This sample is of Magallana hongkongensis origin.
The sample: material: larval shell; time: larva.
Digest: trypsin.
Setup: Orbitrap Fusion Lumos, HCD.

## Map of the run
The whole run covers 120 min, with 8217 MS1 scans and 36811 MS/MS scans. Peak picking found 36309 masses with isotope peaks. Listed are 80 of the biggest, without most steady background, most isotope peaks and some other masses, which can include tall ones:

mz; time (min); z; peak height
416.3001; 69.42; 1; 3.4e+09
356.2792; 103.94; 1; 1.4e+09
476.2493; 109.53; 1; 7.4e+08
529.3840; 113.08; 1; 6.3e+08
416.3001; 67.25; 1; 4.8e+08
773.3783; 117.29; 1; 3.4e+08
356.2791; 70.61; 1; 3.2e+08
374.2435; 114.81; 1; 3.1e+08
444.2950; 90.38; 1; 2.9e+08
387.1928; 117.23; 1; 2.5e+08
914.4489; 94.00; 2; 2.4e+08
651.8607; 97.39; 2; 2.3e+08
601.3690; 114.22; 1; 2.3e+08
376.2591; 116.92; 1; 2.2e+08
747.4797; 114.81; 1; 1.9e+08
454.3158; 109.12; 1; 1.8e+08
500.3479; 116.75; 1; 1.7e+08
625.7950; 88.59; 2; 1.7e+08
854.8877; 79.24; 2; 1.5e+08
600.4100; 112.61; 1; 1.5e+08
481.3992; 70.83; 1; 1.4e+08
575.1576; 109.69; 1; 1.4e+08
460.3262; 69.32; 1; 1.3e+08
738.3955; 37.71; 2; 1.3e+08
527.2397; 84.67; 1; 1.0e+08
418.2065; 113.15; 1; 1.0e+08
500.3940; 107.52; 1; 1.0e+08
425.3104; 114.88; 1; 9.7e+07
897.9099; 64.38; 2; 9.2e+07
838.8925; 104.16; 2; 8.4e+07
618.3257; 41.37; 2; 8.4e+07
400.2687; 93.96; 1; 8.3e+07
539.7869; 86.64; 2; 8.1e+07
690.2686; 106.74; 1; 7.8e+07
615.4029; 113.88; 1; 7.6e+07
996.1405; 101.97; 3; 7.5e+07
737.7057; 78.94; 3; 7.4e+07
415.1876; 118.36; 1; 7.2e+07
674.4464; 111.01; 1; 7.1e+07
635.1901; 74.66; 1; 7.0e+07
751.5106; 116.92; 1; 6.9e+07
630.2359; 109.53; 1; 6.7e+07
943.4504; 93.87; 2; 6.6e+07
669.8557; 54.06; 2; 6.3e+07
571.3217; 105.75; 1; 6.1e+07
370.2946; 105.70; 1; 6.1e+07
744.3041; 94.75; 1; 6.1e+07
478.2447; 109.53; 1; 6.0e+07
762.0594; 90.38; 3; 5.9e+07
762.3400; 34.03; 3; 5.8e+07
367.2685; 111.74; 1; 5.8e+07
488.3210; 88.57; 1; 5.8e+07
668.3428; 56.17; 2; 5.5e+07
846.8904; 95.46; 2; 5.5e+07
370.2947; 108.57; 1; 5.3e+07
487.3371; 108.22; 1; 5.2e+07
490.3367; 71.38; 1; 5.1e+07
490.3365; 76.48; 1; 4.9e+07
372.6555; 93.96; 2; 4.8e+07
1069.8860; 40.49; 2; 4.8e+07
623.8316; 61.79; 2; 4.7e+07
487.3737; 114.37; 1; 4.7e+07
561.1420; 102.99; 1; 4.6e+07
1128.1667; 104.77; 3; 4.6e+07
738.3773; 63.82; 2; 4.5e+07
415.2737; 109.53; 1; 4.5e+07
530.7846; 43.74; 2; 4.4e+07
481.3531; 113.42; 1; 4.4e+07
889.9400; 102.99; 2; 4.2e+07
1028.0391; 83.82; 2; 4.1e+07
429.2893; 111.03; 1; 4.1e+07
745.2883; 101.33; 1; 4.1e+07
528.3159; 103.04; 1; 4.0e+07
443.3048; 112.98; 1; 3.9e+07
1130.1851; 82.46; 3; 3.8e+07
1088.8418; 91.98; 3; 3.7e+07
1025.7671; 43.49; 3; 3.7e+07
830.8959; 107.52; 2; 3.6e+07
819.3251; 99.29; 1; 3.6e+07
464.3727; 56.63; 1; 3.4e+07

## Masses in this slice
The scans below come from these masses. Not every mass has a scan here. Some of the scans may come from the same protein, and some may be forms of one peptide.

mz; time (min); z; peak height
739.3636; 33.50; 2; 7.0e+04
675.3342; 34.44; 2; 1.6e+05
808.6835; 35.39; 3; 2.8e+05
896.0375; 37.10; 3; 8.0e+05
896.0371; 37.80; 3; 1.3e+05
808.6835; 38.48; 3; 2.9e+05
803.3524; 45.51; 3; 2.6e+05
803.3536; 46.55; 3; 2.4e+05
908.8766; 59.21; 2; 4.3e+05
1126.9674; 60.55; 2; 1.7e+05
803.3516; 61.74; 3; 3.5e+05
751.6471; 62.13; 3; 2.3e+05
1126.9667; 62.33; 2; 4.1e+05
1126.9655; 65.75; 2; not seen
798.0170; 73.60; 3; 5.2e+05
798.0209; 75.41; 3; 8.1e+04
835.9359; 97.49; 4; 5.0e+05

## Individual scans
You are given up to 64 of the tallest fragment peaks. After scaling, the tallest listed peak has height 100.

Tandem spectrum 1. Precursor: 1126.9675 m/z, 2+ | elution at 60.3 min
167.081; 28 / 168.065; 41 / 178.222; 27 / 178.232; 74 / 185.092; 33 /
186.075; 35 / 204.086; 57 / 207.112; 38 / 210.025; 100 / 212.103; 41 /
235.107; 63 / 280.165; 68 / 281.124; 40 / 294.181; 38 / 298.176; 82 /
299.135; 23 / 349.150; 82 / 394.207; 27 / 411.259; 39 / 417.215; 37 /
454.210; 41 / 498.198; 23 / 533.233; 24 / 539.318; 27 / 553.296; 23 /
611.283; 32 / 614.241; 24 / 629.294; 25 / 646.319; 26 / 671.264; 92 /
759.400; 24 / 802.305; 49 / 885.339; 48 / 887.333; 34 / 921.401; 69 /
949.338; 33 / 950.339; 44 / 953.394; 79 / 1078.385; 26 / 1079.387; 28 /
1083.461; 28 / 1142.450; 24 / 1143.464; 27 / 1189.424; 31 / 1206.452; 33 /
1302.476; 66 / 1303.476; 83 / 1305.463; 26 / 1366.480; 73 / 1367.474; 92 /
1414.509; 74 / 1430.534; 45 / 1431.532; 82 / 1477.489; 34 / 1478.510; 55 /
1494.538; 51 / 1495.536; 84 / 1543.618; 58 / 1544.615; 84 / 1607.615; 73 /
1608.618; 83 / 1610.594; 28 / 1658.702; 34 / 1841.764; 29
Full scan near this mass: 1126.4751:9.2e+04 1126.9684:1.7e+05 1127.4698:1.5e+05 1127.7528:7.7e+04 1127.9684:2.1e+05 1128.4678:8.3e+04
Match: YANPSLLQC(+57.02)QQ(+0.98)M(+15.99)MGC(+57.02)C(+57.02)FK (prob. 95%)
From: Clip domain-containing protein (A0A8W8L2E2, Magallana gigas)
Assignments: 207.112 -> a2; 235.107 -> b2; 280.165 -> internal PSL-H2O; 281.124 -> internal NPS-H2O; 294.181 -> y2; 298.176 -> internal PSL; 299.135 -> internal NPS; 349.150 -> b3; 411.259 -> internal PSLL; 454.210 -> y3; 533.233 -> b5; 539.318 -> internal PSLLQ; 614.241 -> y4; 629.294 -> b6-NH3; 646.319 -> b6; 671.264 -> y5; 759.400 -> b7; 802.305 -> y6; 885.339 -> y7-CH4SO; 949.338 -> y7; 1078.385 -> y8; 1079.387 -> y8 M+1; 1189.424 -> y9-NH3; 1206.452 -> y9; 1302.476 -> y10-CH4SO; 1303.476 -> y10-CH4SO M+1; 1366.480 -> y10; 1367.474 -> y10 M+1; 1430.534 -> y11-CH4SO; 1477.489 -> y11-NH3; 1494.538 -> y11; 1495.536 -> y11 M+1; 1543.618 -> y12-CH4SO; 1544.615 -> y12-CH4SO M+1; 1607.615 -> y12; 1608.618 -> y12 M+1

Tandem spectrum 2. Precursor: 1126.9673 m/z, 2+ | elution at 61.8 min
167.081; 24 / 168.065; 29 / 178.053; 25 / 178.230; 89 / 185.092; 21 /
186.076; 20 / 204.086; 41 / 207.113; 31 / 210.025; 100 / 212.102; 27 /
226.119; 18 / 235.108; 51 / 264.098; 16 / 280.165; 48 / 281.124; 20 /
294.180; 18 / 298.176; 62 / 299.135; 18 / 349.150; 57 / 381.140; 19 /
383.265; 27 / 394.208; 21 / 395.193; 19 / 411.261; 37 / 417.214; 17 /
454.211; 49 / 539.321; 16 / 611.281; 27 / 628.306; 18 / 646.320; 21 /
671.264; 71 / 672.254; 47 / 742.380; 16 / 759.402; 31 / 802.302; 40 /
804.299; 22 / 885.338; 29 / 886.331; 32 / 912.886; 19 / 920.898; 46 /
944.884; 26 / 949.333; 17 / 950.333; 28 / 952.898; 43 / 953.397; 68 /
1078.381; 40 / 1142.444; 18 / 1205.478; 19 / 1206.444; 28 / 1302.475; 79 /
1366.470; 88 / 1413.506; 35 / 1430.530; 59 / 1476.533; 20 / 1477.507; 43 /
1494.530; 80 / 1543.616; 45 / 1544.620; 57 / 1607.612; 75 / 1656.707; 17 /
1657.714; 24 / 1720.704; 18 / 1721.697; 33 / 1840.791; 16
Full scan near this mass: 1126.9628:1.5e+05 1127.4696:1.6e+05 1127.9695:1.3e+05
Same precursor as scan 1, but 2 min later. The peaks in common include that scan's y5, y6, y7, y8, y9, y10, y11 and y12.
Match: YANPSLLQC(+57.02)QQ(+0.98)M(+15.99)MGC(+57.02)C(+57.02)FK (prob. 90%) / YANPSLLQC(+57.02)Q(+0.98)QM(+15.99)MGC(+57.02)C(+57.02)FK (prob. 5%)
Same sequence; the site is what is uncertain.
From: Clip domain-containing protein (A0A8W8L2E2, Magallana gigas)
Assignments (top candidate): 207.113 -> a2; 235.108 -> b2; 280.165 -> internal PSL-H2O; 281.124 -> internal NPS-H2O; 294.180 -> y2; 298.176 -> internal PSL; 299.135 -> internal NPS; 349.150 -> b3; 411.261 -> internal PSLL; 454.211 -> y3; 539.321 -> internal PSLLQ; 628.306 -> b6-H2O; 646.320 -> b6; 671.264 -> y5; 742.380 -> b7-NH3; 759.402 -> b7; 802.302 -> y6; 885.338 -> y7-CH4SO; 920.898 -> y15-CH4SO^2; 949.333 -> y7; 952.898 -> y15^2; 953.397 -> y15^2 M+1; 1078.381 -> y8; 1142.444 -> y9-CH4SO; 1206.444 -> y9; 1302.475 -> y10-CH4SO; 1366.470 -> y10; 1430.530 -> y11-CH4SO; 1477.507 -> y11-NH3; 1494.530 -> y11; 1543.616 -> y12-CH4SO; 1544.620 -> y12-CH4SO M+1; 1607.612 -> y12; 1656.707 -> y13-CH4SO; 1657.714 -> y13-CH4SO M+1; 1720.704 -> y13; 1721.697 -> y13 M+1; 1840.791 -> y15-CH4SO

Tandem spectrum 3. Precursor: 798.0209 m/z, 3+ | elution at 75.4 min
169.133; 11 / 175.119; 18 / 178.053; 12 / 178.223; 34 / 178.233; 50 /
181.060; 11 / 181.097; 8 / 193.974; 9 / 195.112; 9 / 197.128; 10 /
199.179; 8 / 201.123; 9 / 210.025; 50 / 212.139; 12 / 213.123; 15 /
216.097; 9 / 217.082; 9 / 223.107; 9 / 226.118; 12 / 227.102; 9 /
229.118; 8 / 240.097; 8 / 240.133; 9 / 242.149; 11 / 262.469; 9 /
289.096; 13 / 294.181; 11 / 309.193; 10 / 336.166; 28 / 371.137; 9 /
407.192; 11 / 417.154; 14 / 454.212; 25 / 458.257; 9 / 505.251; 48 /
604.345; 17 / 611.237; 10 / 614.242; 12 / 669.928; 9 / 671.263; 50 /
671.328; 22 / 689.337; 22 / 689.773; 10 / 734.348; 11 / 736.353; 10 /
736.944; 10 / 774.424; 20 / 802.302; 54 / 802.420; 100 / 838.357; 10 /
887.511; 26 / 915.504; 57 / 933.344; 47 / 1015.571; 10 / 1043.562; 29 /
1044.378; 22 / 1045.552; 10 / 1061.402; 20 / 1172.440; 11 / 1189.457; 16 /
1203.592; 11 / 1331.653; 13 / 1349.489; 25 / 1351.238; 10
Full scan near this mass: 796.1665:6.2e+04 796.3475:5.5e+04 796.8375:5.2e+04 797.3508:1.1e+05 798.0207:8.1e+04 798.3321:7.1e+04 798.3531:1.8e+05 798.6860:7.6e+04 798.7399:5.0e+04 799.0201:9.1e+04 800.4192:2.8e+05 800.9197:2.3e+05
Relative to scan 1, this peptide measures about 139.12 Da heavier. Recurring here: scan 1's y2, y3, y4, y5 and y6.
Match: RYANPSLLQC(+57.02)QQMMGC(+57.02)C(+57.02)FK (prob. 99%)
From: Clip domain-containing protein (A0A8W8L2E2, Magallana gigas)
Assignments: 201.123 -> internal SL; 242.149 -> internal LQ; 289.096 -> internal QC(+57.02); 294.181 -> y2; 336.166 -> b6-H2O^2; 417.154 -> internal QC(+57.02)Q; 454.212 -> y3; 458.257 -> b8^2; 505.251 -> b4; 614.242 -> y4; 671.263 -> y5; 671.328 -> b6-H2O; 689.337 -> b6; 774.424 -> a7; 802.302 -> y6; 802.420 -> b7; 887.511 -> a8; 915.504 -> b8; 933.344 -> y7; 1015.571 -> a9; 1043.562 -> b9; 1044.378 -> y8-NH3; 1061.402 -> y8; 1172.440 -> y9-NH3; 1189.457 -> y9; 1203.592 -> b10; 1331.653 -> b11; 1349.489 -> y10

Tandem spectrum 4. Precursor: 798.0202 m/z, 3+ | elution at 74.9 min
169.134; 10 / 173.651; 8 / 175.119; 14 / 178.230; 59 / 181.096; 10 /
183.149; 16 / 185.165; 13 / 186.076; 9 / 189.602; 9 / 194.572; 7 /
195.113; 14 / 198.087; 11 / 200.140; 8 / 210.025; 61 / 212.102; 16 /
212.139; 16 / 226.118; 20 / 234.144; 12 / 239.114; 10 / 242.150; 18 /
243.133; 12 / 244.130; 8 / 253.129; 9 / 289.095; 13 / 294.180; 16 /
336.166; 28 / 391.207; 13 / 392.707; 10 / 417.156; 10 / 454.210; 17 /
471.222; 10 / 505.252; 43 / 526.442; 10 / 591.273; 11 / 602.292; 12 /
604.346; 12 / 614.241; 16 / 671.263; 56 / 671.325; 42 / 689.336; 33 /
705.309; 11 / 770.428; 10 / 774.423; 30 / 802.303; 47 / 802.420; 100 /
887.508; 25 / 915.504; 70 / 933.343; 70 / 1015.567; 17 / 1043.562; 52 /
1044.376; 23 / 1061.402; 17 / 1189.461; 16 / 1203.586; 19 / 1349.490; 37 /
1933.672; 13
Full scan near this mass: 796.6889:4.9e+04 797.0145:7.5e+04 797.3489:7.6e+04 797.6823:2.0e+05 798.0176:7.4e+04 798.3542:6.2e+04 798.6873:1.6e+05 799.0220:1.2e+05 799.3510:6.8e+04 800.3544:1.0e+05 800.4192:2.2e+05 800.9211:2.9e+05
The same precursor as scan 3 and at about the same time. Recurring here: that scan's y3, y4, y5, y6, y7, y8, y9 and y10.
Match: RYANPSLLQC(+57.02)QQMMGC(+57.02)C(+57.02)FK (prob. 99%)
From: Clip domain-containing protein (A0A8W8L2E2, Magallana gigas)
Assignments: 212.102 -> internal NP; 242.150 -> internal LQ; 253.129 -> b4^2; 289.095 -> internal QC(+57.02); 294.180 -> y2; 336.166 -> b6-H2O^2; 391.207 -> b3; 392.707 -> b7-H2O^2; 417.156 -> internal QC(+57.02)Q; 454.210 -> y3; 505.252 -> b4; 614.241 -> y4; 671.263 -> y5; 671.325 -> b6-H2O; 689.336 -> b6; 774.423 -> a7; 802.303 -> y6; 802.420 -> b7; 887.508 -> a8; 915.504 -> b8; 933.343 -> y7; 1015.567 -> a9; 1043.562 -> b9; 1044.376 -> y8-NH3; 1061.402 -> y8; 1189.461 -> y9; 1203.586 -> b10; 1349.490 -> y10

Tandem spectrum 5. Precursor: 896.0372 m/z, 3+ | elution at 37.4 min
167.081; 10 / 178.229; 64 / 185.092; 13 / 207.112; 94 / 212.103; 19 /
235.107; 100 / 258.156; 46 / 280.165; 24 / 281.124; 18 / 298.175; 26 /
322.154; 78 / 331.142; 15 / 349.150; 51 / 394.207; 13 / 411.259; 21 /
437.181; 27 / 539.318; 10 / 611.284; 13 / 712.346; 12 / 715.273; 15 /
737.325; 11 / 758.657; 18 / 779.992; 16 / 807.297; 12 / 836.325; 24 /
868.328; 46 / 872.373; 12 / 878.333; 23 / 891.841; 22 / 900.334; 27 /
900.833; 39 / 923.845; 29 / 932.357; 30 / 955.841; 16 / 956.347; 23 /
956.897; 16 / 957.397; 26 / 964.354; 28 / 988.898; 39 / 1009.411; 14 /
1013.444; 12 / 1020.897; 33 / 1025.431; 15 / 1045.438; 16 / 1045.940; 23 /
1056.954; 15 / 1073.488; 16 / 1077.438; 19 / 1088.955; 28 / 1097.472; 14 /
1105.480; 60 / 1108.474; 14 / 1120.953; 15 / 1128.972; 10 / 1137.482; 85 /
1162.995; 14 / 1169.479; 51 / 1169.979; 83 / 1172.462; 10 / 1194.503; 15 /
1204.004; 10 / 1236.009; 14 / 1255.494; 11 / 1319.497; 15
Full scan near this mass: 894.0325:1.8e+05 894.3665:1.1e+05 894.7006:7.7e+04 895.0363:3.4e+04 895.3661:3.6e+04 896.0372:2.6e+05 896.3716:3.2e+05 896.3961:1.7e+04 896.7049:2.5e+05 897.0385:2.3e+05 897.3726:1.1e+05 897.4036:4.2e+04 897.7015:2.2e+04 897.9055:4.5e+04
Match: YANPSLLQC(+57.02)QQMM(+31.99)GC(+57.02)C(+57.02)FKDM(+15.99)R (prob. 45%) / YANPSLLQC(+57.02)QQM(+31.99)MGC(+57.02)C(+57.02)FKDM(+15.99)R (prob. 40%)
Same sequence; the site is what is uncertain.
From: Clip domain-containing protein (A0A8W8L2E2, Magallana gigas)
Assignments (top candidate): 207.112 -> a2; 235.107 -> b2; 258.156 -> y2-CH4SO; 280.165 -> internal PSL-H2O; 298.175 -> internal PSL; 322.154 -> y2; 331.142 -> b3-H2O; 349.150 -> b3; 411.259 -> internal PSLL; 437.181 -> y3; 539.318 -> internal PSLLQ; 712.346 -> y5; 779.992 -> y18^3; 872.373 -> y6; 932.357 -> y14-CH4SO^2; 955.841 -> y14-NH3^2; 956.347 -> y14-NH3^2 M+1; 964.354 -> y14^2; 988.898 -> y15-CH4SO^2; 1020.897 -> y15^2; 1025.431 -> y8-CH4SO; 1045.438 -> y16-CH4SO^2; 1045.940 -> y16-CH4SO^2 M+1; 1077.438 -> y16^2; 1088.955 -> y17-CH4SO^2; 1120.953 -> y17^2; 1137.482 -> y18-CH4SO^2; 1169.479 -> y18^2; 1169.979 -> y18^2 M+1; 1319.497 -> y10-CH4SO

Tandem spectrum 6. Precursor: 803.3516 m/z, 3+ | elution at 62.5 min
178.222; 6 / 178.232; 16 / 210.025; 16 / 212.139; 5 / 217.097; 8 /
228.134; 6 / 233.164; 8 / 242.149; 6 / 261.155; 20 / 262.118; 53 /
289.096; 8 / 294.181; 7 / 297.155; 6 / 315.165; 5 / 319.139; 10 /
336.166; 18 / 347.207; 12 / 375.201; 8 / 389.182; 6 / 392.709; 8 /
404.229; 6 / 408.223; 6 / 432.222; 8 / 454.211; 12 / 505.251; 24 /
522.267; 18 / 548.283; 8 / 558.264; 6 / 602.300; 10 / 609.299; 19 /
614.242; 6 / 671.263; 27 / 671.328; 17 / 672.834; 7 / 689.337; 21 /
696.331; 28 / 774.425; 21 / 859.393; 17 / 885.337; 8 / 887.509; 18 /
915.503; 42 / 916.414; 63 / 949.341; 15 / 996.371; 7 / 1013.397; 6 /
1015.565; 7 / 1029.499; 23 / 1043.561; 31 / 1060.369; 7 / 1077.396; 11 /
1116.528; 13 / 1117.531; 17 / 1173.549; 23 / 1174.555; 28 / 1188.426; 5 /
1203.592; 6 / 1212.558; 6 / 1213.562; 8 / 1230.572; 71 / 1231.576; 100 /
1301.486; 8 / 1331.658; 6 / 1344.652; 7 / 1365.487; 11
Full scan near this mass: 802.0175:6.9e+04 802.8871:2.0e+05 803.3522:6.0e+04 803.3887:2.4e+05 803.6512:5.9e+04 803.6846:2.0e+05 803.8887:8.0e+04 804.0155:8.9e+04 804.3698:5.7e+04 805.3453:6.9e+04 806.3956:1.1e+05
Against scan 3, this peptide measures about 15.99 Da heavier. Recurring here: scan 3's b8, b9, b10, b11, y2, y3, y4 and y5. Moved by the same mass: scan 3's y7 to 949.341, y8 to 1077.396, y10 to 1365.487.
Match: RYANPSLLQC(+57.02)QQMM(+15.99)GC(+57.02)C(+57.02)FK (prob. 65%) / RYANPSLLQC(+57.02)QQM(+15.99)MGC(+57.02)C(+57.02)FK (prob. 35%)
Same sequence; the site is what is uncertain.
From: Clip domain-containing protein (A0A8W8L2E2, Magallana gigas)
Assignments (top candidate): 294.181 -> y2; 336.166 -> b6-H2O^2; 392.709 -> b7-H2O^2; 454.211 -> y3; 505.251 -> b4; 602.300 -> b5; 614.242 -> y4; 671.263 -> y5; 671.328 -> b6-H2O; 689.337 -> b6; 885.337 -> y7-CH4SO; 887.509 -> a8; 915.503 -> b8; 949.341 -> y7; 1013.397 -> y8-CH4SO; 1015.565 -> a9; 1043.561 -> b9; 1060.369 -> y8-NH3; 1077.396 -> y8; 1188.426 -> y9-NH3; 1203.592 -> b10; 1301.486 -> y10-CH4SO; 1331.658 -> b11; 1365.487 -> y10

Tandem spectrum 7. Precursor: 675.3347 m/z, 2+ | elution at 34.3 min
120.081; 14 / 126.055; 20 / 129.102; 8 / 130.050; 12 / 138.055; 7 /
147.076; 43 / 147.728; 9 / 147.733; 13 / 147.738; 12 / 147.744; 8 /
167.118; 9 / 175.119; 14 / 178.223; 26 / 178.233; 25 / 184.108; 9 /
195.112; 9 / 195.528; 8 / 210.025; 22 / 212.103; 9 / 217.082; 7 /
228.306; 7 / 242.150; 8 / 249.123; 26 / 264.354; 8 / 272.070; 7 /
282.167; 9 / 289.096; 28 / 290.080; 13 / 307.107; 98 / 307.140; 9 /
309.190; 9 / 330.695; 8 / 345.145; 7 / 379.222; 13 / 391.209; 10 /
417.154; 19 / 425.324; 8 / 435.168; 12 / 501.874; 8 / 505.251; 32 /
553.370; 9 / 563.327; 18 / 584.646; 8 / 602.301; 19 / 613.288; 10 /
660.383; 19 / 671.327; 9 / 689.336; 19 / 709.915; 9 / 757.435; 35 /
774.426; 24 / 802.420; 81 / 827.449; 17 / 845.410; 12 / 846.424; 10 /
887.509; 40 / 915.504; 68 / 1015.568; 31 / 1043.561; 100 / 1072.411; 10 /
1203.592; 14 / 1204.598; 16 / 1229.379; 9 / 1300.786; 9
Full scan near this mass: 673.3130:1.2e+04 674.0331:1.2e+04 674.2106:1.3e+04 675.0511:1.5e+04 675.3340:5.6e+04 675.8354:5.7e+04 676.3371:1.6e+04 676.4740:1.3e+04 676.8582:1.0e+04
Compared with scan 4, this peptide measures about 1042.38 Da lighter. Recurring here: that scan's b3, b4, b6, b7, b8, b9 and b10. Moved by the same mass: that scan's y9 to 147.076 (y1 here), y10 to 307.107 (y2 here).
Match: RYANPSLLQC(+57.02)Q (prob. 99%)
From: Clip domain-containing protein (A0A8W8L2E2, Magallana gigas)
Assignments: 130.050 -> y1-NH3; 147.076 -> y1; 184.108 -> internal NP-CO; 212.103 -> internal NP; 242.150 -> internal LQ; 289.096 -> y2-H2O; 290.080 -> y2-NH3; 307.107 -> y2; 391.209 -> b3; 417.154 -> y3-H2O; 435.168 -> y3; 505.251 -> b4; 602.301 -> b5; 671.327 -> b6-H2O; 689.336 -> b6; 774.426 -> a7; 802.420 -> b7; 845.410 -> y7; 887.509 -> a8; 915.504 -> b8; 1015.568 -> a9; 1043.561 -> b9; 1203.592 -> b10; 1204.598 -> b10 M+1

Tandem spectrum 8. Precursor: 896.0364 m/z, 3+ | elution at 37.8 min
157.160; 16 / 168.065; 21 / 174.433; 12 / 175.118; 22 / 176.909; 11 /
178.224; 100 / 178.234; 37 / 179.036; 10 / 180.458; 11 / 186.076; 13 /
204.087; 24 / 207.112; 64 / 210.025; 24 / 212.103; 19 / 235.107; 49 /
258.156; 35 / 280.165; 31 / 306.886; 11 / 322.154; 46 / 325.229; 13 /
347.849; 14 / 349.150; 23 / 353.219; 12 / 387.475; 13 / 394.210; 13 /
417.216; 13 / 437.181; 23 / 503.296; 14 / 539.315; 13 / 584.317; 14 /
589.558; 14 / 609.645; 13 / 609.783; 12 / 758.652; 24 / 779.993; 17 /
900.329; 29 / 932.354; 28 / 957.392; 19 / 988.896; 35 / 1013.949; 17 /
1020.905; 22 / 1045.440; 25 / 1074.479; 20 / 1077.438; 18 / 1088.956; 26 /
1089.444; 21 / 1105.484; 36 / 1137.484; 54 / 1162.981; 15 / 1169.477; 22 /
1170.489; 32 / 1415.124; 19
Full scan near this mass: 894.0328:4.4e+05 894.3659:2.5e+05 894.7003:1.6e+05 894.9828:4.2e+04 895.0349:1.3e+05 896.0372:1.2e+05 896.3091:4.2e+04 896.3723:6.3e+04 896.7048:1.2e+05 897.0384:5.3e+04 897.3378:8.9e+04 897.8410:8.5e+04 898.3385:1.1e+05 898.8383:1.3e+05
Match: YANPSLLQC(+57.02)QQMM(+31.99)GC(+57.02)C(+57.02)FKDM(+15.99)R (prob. 20%) / YANPSLLQC(+57.02)QQM(+31.99)MGC(+57.02)C(+57.02)FKDM(+15.99)R (prob. 20%)
Same sequence; the site is what is uncertain.
From: Clip domain-containing protein (A0A8W8L2E2, Magallana gigas), if the peptide is right
Assignments (top candidate): 175.118 -> y1; 207.112 -> a2; 235.107 -> b2; 258.156 -> y2-CH4SO; 322.154 -> y2; 349.150 -> b3; 437.181 -> y3; 539.315 -> internal PSLLQ; 779.993 -> y18^3; 900.329 -> y13^2; 988.896 -> y15-CH4SO^2; 1020.905 -> y15^2; 1045.440 -> y16-CH4SO^2; 1077.438 -> y16^2; 1137.484 -> y18-CH4SO^2; 1169.477 -> y18^2

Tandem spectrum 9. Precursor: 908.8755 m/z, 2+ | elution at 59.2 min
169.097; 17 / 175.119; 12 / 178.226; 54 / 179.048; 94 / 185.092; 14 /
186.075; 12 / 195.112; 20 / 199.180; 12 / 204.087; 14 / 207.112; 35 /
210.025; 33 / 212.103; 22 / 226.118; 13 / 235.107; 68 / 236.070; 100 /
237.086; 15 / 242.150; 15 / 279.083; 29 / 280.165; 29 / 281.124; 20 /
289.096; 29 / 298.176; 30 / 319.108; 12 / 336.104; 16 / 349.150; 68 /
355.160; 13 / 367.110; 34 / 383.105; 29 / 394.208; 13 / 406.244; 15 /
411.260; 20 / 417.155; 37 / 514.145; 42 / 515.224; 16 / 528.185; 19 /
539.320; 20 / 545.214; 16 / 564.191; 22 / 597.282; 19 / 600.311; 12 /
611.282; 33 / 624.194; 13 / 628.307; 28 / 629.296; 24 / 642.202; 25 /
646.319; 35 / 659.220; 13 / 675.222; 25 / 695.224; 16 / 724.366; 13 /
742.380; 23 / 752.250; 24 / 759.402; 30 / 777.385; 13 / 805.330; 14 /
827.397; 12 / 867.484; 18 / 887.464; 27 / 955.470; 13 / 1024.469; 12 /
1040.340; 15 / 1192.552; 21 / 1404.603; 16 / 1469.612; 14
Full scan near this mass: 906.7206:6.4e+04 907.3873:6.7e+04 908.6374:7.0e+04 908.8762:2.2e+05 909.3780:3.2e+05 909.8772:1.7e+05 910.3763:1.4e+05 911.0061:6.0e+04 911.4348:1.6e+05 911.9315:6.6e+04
Match: YANPSLLQC(+57.02)QQM(+15.99)MGC(+57.02) (prob. 50%) / YANPSLLQC(+57.02)QQMM(+15.99)GC(+57.02) (prob. 50%)
Same sequence; the site is what is uncertain.
From: Clip domain-containing protein (A0A8W8L2E2, Magallana gigas)
Assignments (top candidate): 179.048 -> y1; 185.092 -> internal PS; 207.112 -> a2; 212.103 -> internal NP; 235.107 -> b2; 236.070 -> y2; 242.150 -> internal LQ; 279.083 -> internal M(+15.99)M; 280.165 -> internal PSL-H2O; 289.096 -> internal QC(+57.02); 298.176 -> internal PSL; 336.104 -> internal M(+15.99)MG; 349.150 -> b3; 367.110 -> y3; 411.260 -> internal PSLL; 417.155 -> internal QC(+57.02)Q; 514.145 -> y4; 515.224 -> b5-H2O; 539.320 -> internal PSLLQ; 545.214 -> internal QC(+57.02)QQ; 564.191 -> internal C(+57.02)QQM(+15.99); 628.307 -> b6-H2O; 629.296 -> b6-NH3; 642.202 -> y5; 646.319 -> b6; 742.380 -> b7-NH3; 759.402 -> b7; 887.464 -> b8; 1404.603 -> y12-CH4SO

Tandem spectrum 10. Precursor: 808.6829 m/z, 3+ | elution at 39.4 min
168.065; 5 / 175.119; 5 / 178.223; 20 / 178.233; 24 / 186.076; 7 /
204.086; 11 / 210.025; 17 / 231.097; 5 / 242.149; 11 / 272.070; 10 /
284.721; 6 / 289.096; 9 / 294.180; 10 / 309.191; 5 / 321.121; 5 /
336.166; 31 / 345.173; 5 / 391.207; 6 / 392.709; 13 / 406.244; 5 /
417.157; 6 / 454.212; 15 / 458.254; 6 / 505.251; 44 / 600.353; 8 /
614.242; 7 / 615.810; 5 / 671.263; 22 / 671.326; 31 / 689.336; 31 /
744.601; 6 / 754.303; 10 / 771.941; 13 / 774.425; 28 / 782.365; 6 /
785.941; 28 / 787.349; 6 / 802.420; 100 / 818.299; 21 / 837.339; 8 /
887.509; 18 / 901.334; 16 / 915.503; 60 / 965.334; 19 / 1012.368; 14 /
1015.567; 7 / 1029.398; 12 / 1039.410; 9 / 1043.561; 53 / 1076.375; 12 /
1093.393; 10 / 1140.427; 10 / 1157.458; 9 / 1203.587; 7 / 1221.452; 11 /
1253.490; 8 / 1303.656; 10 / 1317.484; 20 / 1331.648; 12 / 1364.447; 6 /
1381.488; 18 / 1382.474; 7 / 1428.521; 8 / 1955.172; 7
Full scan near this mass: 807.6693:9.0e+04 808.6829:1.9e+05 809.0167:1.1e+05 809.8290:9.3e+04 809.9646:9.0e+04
Compared with scan 3, this peptide measures about 31.99 Da heavier. Shared peaks include scan 3's b8^2, b9, b10, b11, y2, y3, y4 and y5. Moved by the same mass: that scan's y7 to 965.334, y8 to 1093.393, y9 to 1221.452, y10 to 1381.488.
Match: RYANPSLLQC(+57.02)QQM(+15.99)M(+15.99)GC(+57.02)C(+57.02)FK (prob. 99%)
From: Clip domain-containing protein (A0A8W8L2E2, Magallana gigas)
Assignments: 242.149 -> internal LQ; 289.096 -> internal QC(+57.02); 294.180 -> y2; 336.166 -> b6-H2O^2; 345.173 -> b6^2; 391.207 -> b3; 392.709 -> b7-H2O^2; 417.157 -> internal QC(+57.02)Q; 454.212 -> y3; 458.254 -> b8^2; 505.251 -> b4; 614.242 -> y4; 671.263 -> y5; 671.326 -> b6-H2O; 689.336 -> b6; 754.303 -> y6-CH4SO; 774.425 -> a7; 787.349 -> p-CH4SO^3; 802.420 -> b7; 818.299 -> y6; 887.509 -> a8; 901.334 -> y7-CH4SO; 915.503 -> b8; 965.334 -> y7; 1015.567 -> a9; 1029.398 -> y8-CH4SO; 1043.561 -> b9; 1076.375 -> y8-NH3; 1093.393 -> y8; 1157.458 -> y9-CH4SO; 1203.587 -> b10; 1221.452 -> y9; 1303.656 -> a11; 1317.484 -> y10-CH4SO; 1331.648 -> b11; 1364.447 -> y10-NH3; 1381.488 -> y10

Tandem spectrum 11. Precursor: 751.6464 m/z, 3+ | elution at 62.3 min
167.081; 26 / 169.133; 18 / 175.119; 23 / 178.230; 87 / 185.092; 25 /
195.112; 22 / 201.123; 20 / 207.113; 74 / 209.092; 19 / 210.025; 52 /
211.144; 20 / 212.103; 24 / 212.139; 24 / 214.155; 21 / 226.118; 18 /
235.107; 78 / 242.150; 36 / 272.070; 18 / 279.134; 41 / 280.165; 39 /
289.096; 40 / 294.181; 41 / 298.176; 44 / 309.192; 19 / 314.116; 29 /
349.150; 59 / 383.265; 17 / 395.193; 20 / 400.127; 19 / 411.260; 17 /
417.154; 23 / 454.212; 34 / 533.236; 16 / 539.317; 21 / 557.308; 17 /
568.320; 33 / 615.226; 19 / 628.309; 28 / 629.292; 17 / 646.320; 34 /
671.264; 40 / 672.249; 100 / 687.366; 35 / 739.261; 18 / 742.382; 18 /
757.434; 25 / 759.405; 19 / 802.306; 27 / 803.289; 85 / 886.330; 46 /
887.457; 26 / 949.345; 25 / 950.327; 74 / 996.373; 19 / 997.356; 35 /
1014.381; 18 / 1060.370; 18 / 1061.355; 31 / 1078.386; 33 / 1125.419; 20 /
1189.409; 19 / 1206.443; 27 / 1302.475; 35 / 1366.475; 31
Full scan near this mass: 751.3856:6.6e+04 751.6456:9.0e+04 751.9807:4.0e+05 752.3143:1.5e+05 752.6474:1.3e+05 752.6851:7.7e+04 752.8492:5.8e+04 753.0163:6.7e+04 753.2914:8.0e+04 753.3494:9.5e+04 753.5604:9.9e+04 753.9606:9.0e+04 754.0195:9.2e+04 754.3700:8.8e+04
Match: YANPSLLQC(+57.02)QQ(+0.98)M(+15.99)MGC(+57.02)C(+57.02)FK (prob. 45%)
From: Clip domain-containing protein (A0A8W8L2E2, Magallana gigas), if the peptide is right
Assignments: 207.113 -> a2; 235.107 -> b2; 280.165 -> internal PSL-H2O; 294.181 -> y2; 298.176 -> internal PSL; 349.150 -> b3; 411.260 -> internal PSLL; 417.154 -> internal QC(+57.02)Q; 454.212 -> y3; 533.236 -> b5; 539.317 -> internal PSLLQ; 628.309 -> b6-H2O; 629.292 -> b6-NH3; 646.320 -> b6; 671.264 -> y5; 739.261 -> y11-NH3^2; 742.382 -> b7-NH3; 759.405 -> b7; 802.306 -> y6; 887.457 -> b8; 949.345 -> y7; 1014.381 -> y8-CH4SO; 1061.355 -> y8-NH3; 1078.386 -> y8; 1189.409 -> y9-NH3; 1206.443 -> y9; 1302.475 -> y10-CH4SO; 1366.475 -> y10

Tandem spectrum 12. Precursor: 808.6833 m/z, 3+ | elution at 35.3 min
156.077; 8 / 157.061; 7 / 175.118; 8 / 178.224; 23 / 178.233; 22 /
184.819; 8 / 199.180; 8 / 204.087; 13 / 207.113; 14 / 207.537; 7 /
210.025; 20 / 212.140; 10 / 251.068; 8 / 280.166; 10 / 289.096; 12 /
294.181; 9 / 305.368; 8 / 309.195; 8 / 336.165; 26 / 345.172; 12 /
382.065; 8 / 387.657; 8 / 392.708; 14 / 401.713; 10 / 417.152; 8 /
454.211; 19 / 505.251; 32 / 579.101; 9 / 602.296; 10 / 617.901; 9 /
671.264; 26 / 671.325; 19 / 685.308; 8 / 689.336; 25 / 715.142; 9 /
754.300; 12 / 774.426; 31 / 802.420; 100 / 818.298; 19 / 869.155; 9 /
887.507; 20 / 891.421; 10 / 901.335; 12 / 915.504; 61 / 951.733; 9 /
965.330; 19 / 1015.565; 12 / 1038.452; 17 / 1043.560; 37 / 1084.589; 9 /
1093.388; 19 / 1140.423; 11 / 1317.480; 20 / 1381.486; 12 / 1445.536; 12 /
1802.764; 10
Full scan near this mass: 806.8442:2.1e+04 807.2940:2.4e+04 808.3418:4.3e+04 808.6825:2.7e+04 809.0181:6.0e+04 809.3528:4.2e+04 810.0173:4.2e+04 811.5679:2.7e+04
Same precursor as scan 10, but 4 min earlier. Shared peaks include that scan's b9, y2, y3, y5, y6, y7, y8 and y10.
Match: RYANPSLLQC(+57.02)QQM(+15.99)M(+15.99)GC(+57.02)C(+57.02)FK (prob. 99%)
From: Clip domain-containing protein (A0A8W8L2E2, Magallana gigas)
Assignments: 289.096 -> internal QC(+57.02); 294.181 -> y2; 336.165 -> b6-H2O^2; 345.172 -> b6^2; 392.708 -> b7-H2O^2; 401.713 -> b7^2; 417.152 -> internal QC(+57.02)Q; 454.211 -> y3; 505.251 -> b4; 671.264 -> y5; 671.325 -> b6-H2O; 689.336 -> b6; 754.300 -> y6-CH4SO; 774.426 -> a7; 802.420 -> b7; 818.298 -> y6; 887.507 -> a8; 901.335 -> y7-CH4SO; 915.504 -> b8; 965.330 -> y7; 1015.565 -> a9; 1043.560 -> b9; 1093.388 -> y8; 1317.480 -> y10-CH4SO; 1381.486 -> y10; 1445.536 -> y11-CH4SO

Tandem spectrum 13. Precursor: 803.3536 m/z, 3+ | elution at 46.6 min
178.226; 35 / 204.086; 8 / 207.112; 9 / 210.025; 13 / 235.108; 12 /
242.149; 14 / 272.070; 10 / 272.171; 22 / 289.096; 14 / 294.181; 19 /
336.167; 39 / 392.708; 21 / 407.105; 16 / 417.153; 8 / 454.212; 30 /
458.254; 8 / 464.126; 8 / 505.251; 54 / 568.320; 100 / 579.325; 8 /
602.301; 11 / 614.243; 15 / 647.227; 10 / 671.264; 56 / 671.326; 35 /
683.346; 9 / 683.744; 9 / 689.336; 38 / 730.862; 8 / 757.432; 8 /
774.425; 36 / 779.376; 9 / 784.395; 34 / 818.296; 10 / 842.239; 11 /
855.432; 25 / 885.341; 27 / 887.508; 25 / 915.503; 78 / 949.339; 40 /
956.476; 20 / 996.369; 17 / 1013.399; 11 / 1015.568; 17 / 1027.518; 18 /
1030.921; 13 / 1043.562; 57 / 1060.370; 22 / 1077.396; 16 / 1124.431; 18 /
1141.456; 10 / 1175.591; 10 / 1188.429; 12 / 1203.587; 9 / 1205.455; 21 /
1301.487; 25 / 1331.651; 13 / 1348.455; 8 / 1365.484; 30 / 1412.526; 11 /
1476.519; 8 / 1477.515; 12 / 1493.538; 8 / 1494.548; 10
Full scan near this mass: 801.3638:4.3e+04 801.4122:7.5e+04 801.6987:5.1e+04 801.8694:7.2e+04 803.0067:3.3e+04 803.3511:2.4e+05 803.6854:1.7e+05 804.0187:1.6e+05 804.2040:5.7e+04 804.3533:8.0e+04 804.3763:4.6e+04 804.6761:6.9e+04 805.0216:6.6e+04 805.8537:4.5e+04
Against scan 10, this peptide measures about 15.99 Da lighter. Recurring here: that scan's b9, b10, b11, y2, y3, y4, y5 and y6. Moved by the same mass: scan 10's y7 to 949.339, y8 to 1077.396, y9 to 1205.455, y10 to 1365.484.
Match: RYANPSLLQC(+57.02)QQMM(+15.99)GC(+57.02)C(+57.02)FK (prob. 95%)
From: Clip domain-containing protein (A0A8W8L2E2, Magallana gigas)
Assignments: 207.112 -> internal YA-CO; 235.108 -> internal YA; 242.149 -> internal LQ; 289.096 -> internal QC(+57.02); 294.181 -> y2; 336.167 -> b6-H2O^2; 392.708 -> b7-H2O^2; 417.153 -> internal QC(+57.02)Q; 454.212 -> y3; 458.254 -> b8^2; 505.251 -> b4; 602.301 -> b5; 614.243 -> y4; 671.264 -> y5; 671.326 -> b6-H2O; 689.336 -> b6; 818.296 -> y6; 885.341 -> y7-CH4SO; 887.508 -> a8; 915.503 -> b8; 949.339 -> y7; 1013.399 -> y8-CH4SO; 1015.568 -> a9; 1043.562 -> b9; 1060.370 -> y8-NH3; 1077.396 -> y8; 1141.456 -> y9-CH4SO; 1175.591 -> a10; 1188.429 -> y9-NH3; 1203.587 -> b10; 1205.455 -> y9; 1301.487 -> y10-CH4SO; 1331.651 -> b11; 1348.455 -> y10-NH3; 1365.484 -> y10; 1476.519 -> y11-NH3; 1477.515 -> y11-NH3 M+1; 1493.538 -> y11; 1494.548 -> y11 M+1

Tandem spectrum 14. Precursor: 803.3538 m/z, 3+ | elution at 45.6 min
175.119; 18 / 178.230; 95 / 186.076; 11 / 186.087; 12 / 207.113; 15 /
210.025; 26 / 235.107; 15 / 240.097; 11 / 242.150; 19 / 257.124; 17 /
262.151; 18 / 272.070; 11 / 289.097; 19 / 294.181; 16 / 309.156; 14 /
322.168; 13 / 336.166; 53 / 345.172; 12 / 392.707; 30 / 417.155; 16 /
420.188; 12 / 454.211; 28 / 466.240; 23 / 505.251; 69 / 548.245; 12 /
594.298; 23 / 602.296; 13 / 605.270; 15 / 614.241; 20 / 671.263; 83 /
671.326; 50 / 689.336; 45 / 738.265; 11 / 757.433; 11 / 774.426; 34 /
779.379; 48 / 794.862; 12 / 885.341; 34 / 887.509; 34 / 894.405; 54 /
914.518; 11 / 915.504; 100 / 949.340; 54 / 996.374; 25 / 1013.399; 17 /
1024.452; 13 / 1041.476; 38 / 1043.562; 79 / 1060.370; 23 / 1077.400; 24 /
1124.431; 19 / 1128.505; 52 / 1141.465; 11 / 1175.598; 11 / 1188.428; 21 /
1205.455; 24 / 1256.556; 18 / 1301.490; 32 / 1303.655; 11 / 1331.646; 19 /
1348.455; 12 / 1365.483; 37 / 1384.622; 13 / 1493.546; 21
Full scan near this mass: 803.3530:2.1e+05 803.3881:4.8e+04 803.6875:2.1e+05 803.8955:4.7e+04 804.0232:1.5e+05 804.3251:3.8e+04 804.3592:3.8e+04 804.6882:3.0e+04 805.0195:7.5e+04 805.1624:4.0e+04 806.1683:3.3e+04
The same precursor as scan 13. Shared peaks include scan 13's y3, y4, y5, y7, y8, y9, y10 and y11.
Match: RYANPSLLQC(+57.02)QQMM(+15.99)GC(+57.02)C(+57.02)FK (prob. 65%) / RYANPSLLQC(+57.02)QQM(+15.99)MGC(+57.02)C(+57.02)FK (prob. 30%)
Same sequence; the site is what is uncertain.
From: Clip domain-containing protein (A0A8W8L2E2, Magallana gigas)
Assignments (top candidate): 186.087 -> internal AN; 207.113 -> internal YA-CO; 235.107 -> internal YA; 242.150 -> internal LQ; 257.124 -> internal QQ; 289.097 -> internal QC(+57.02); 294.181 -> y2; 336.166 -> b6-H2O^2; 345.172 -> b6^2; 392.707 -> b7-H2O^2; 417.155 -> internal QC(+57.02)Q; 454.211 -> y3; 505.251 -> b4; 614.241 -> y4; 671.263 -> y5; 671.326 -> b6-H2O; 689.336 -> b6; 885.341 -> y7-CH4SO; 887.509 -> a8; 915.504 -> b8; 949.340 -> y7; 1013.399 -> y8-CH4SO; 1043.562 -> b9; 1060.370 -> y8-NH3; 1077.400 -> y8; 1141.465 -> y9-CH4SO; 1188.428 -> y9-NH3; 1205.455 -> y9; 1301.490 -> y10-CH4SO; 1303.655 -> a11; 1331.646 -> b11; 1348.455 -> y10-NH3; 1365.483 -> y10; 1493.546 -> y11

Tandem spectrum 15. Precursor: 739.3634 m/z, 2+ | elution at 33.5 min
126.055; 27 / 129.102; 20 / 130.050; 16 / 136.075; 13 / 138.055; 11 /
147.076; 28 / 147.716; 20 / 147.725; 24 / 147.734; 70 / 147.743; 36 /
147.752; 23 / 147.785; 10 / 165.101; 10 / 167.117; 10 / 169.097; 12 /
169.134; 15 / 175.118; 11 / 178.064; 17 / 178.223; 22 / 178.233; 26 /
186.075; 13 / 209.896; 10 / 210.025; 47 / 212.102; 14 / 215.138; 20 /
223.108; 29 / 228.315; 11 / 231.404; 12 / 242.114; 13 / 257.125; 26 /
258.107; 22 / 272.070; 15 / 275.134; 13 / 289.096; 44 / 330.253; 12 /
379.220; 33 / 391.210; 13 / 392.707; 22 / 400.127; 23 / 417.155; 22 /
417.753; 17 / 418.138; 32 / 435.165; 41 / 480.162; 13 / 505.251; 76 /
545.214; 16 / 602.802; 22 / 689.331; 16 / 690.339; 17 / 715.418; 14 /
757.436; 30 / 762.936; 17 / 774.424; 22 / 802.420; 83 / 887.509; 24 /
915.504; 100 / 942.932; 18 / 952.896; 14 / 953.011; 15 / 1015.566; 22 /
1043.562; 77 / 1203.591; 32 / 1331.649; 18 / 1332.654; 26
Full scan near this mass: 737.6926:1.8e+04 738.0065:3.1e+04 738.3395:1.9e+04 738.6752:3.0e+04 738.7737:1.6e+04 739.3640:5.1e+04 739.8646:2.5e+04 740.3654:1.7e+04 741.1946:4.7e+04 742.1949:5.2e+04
Compared with scan 7, this peptide measures about 128.06 Da heavier. Shared peaks include that scan's b3, b4, b6, b7, b8, b9, b10 and y1. Moved by the same mass: that scan's y2 to 435.165 (y3 here).
Match: RYANPSLLQC(+57.02)QQ (prob. 99%)
From: Clip domain-containing protein (A0A8W8L2E2, Magallana gigas)
Assignments: 130.050 -> y1-NH3; 136.075 -> imm. Y; 147.076 -> y1; 257.125 -> y2-H2O; 258.107 -> y2-NH3; 275.134 -> y2; 391.210 -> b3; 392.707 -> b7-H2O^2; 417.155 -> y3-H2O; 418.138 -> y3-NH3; 435.165 -> y3; 505.251 -> b4; 545.214 -> y4-H2O; 689.331 -> b6; 774.424 -> a7; 802.420 -> b7; 887.509 -> a8; 915.504 -> b8; 1015.566 -> a9; 1043.562 -> b9; 1203.591 -> b10; 1331.649 -> b11; 1332.654 -> b11 M+1

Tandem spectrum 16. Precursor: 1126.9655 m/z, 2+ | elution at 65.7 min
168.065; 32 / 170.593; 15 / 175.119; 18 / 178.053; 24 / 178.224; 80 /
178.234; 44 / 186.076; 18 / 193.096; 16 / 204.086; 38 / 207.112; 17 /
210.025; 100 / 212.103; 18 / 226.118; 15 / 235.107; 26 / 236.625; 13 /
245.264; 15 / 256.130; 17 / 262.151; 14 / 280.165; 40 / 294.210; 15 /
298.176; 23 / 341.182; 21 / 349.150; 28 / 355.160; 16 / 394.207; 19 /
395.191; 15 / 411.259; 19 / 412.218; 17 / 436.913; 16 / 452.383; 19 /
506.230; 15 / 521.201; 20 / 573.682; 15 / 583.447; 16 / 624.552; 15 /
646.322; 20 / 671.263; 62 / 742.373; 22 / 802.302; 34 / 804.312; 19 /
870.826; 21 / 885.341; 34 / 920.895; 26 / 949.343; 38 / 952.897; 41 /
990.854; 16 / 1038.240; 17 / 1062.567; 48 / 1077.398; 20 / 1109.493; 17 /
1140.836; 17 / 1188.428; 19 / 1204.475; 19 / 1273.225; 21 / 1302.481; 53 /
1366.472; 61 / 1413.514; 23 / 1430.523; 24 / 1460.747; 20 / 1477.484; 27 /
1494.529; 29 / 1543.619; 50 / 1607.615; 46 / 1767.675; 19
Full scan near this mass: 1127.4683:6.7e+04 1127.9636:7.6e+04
The same precursor as scan 2, but 4 min later. A modification may sit on another residue here, which would move the fragments between the two sites. The peaks in common include that scan's b6, y5, y6, y7, y10, y11, y12 and y15^2.
Match: YANPSLLQC(+57.02)Q(+0.98)QM(+15.99)MGC(+57.02)C(+57.02)FK (prob. 85%) / YANPSLLQC(+57.02)QQ(+0.98)M(+15.99)MGC(+57.02)C(+57.02)FK (prob. 5%) / YANPSLLQC(+57.02)Q(+0.98)QMM(+15.99)GC(+57.02)C(+57.02)FK (prob. 5%)
Same sequence; the site is what is uncertain.
From: Clip domain-containing protein (A0A8W8L2E2, Magallana gigas)
Assignments (top candidate): 207.112 -> a2; 235.107 -> b2; 280.165 -> internal PSL-H2O; 298.176 -> internal PSL; 349.150 -> b3; 411.259 -> internal PSLL; 412.218 -> internal NPSL; 646.322 -> b6; 671.263 -> y5; 742.373 -> b7-NH3; 802.302 -> y6; 804.312 -> y12^2; 885.341 -> y7-CH4SO; 920.895 -> y15-CH4SO^2; 949.343 -> y7; 952.897 -> y15^2; 1077.398 -> y8; 1302.481 -> y10-CH4SO; 1366.472 -> y10; 1430.523 -> y11-CH4SO; 1494.529 -> y11; 1543.619 -> y12-CH4SO; 1607.615 -> y12

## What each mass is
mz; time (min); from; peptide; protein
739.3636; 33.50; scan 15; RYANPSLLQC(+57.02)QQ; Clip domain-containing protein (A0A8W8L2E2)
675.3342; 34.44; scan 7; RYANPSLLQC(+57.02)Q; Clip domain-containing protein (A0A8W8L2E2)
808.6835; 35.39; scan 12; RYANPSLLQC(+57.02)QQM(+15.99)M(+15.99)GC(+57.02)C(+57.02)FK; Clip domain-containing protein (A0A8W8L2E2)
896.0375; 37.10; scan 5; YANPSLLQC(+57.02)QQMM(+31.99)GC(+57.02)C(+57.02)FKDM(+15.99)R (site uncertain); Clip domain-containing protein (A0A8W8L2E2)
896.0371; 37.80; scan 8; YANPSLLQC(+57.02)QQMM(+31.99)GC(+57.02)C(+57.02)FKDM(+15.99)R (only a guess); Clip domain-containing protein (A0A8W8L2E2), if the peptide is right
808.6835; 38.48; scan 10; RYANPSLLQC(+57.02)QQM(+15.99)M(+15.99)GC(+57.02)C(+57.02)FK; Clip domain-containing protein (A0A8W8L2E2)
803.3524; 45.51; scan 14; RYANPSLLQC(+57.02)QQMM(+15.99)GC(+57.02)C(+57.02)FK (site uncertain); Clip domain-containing protein (A0A8W8L2E2)
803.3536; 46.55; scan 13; RYANPSLLQC(+57.02)QQMM(+15.99)GC(+57.02)C(+57.02)FK; Clip domain-containing protein (A0A8W8L2E2)
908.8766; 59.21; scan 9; YANPSLLQC(+57.02)QQM(+15.99)MGC(+57.02) (site uncertain); Clip domain-containing protein (A0A8W8L2E2)
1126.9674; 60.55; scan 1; YANPSLLQC(+57.02)QQ(+0.98)M(+15.99)MGC(+57.02)C(+57.02)FK; Clip domain-containing protein (A0A8W8L2E2)
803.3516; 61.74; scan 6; RYANPSLLQC(+57.02)QQMM(+15.99)GC(+57.02)C(+57.02)FK (site uncertain); Clip domain-containing protein (A0A8W8L2E2)
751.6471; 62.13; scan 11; YANPSLLQC(+57.02)QQ(+0.98)M(+15.99)MGC(+57.02)C(+57.02)FK (only a guess); Clip domain-containing protein (A0A8W8L2E2), if the peptide is right
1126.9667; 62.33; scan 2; YANPSLLQC(+57.02)QQ(+0.98)M(+15.99)MGC(+57.02)C(+57.02)FK (site uncertain); Clip domain-containing protein (A0A8W8L2E2)
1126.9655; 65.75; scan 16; YANPSLLQC(+57.02)Q(+0.98)QM(+15.99)MGC(+57.02)C(+57.02)FK (site uncertain); Clip domain-containing protein (A0A8W8L2E2)
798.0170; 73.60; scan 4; RYANPSLLQC(+57.02)QQMMGC(+57.02)C(+57.02)FK; Clip domain-containing protein (A0A8W8L2E2)
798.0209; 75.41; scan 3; RYANPSLLQC(+57.02)QQMMGC(+57.02)C(+57.02)FK; Clip domain-containing protein (A0A8W8L2E2)
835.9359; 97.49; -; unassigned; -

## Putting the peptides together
- Scans 1, 2, 3, 4, 5, 6, 7, 9, 10, 12, 13, 14, 15 and 16: 6 peptides of Clip domain-containing protein (A0A8W8L2E2, Magallana gigas). These scans cover residues 134-155 of its 166 residues. Scans 8 and 11 may belong here too.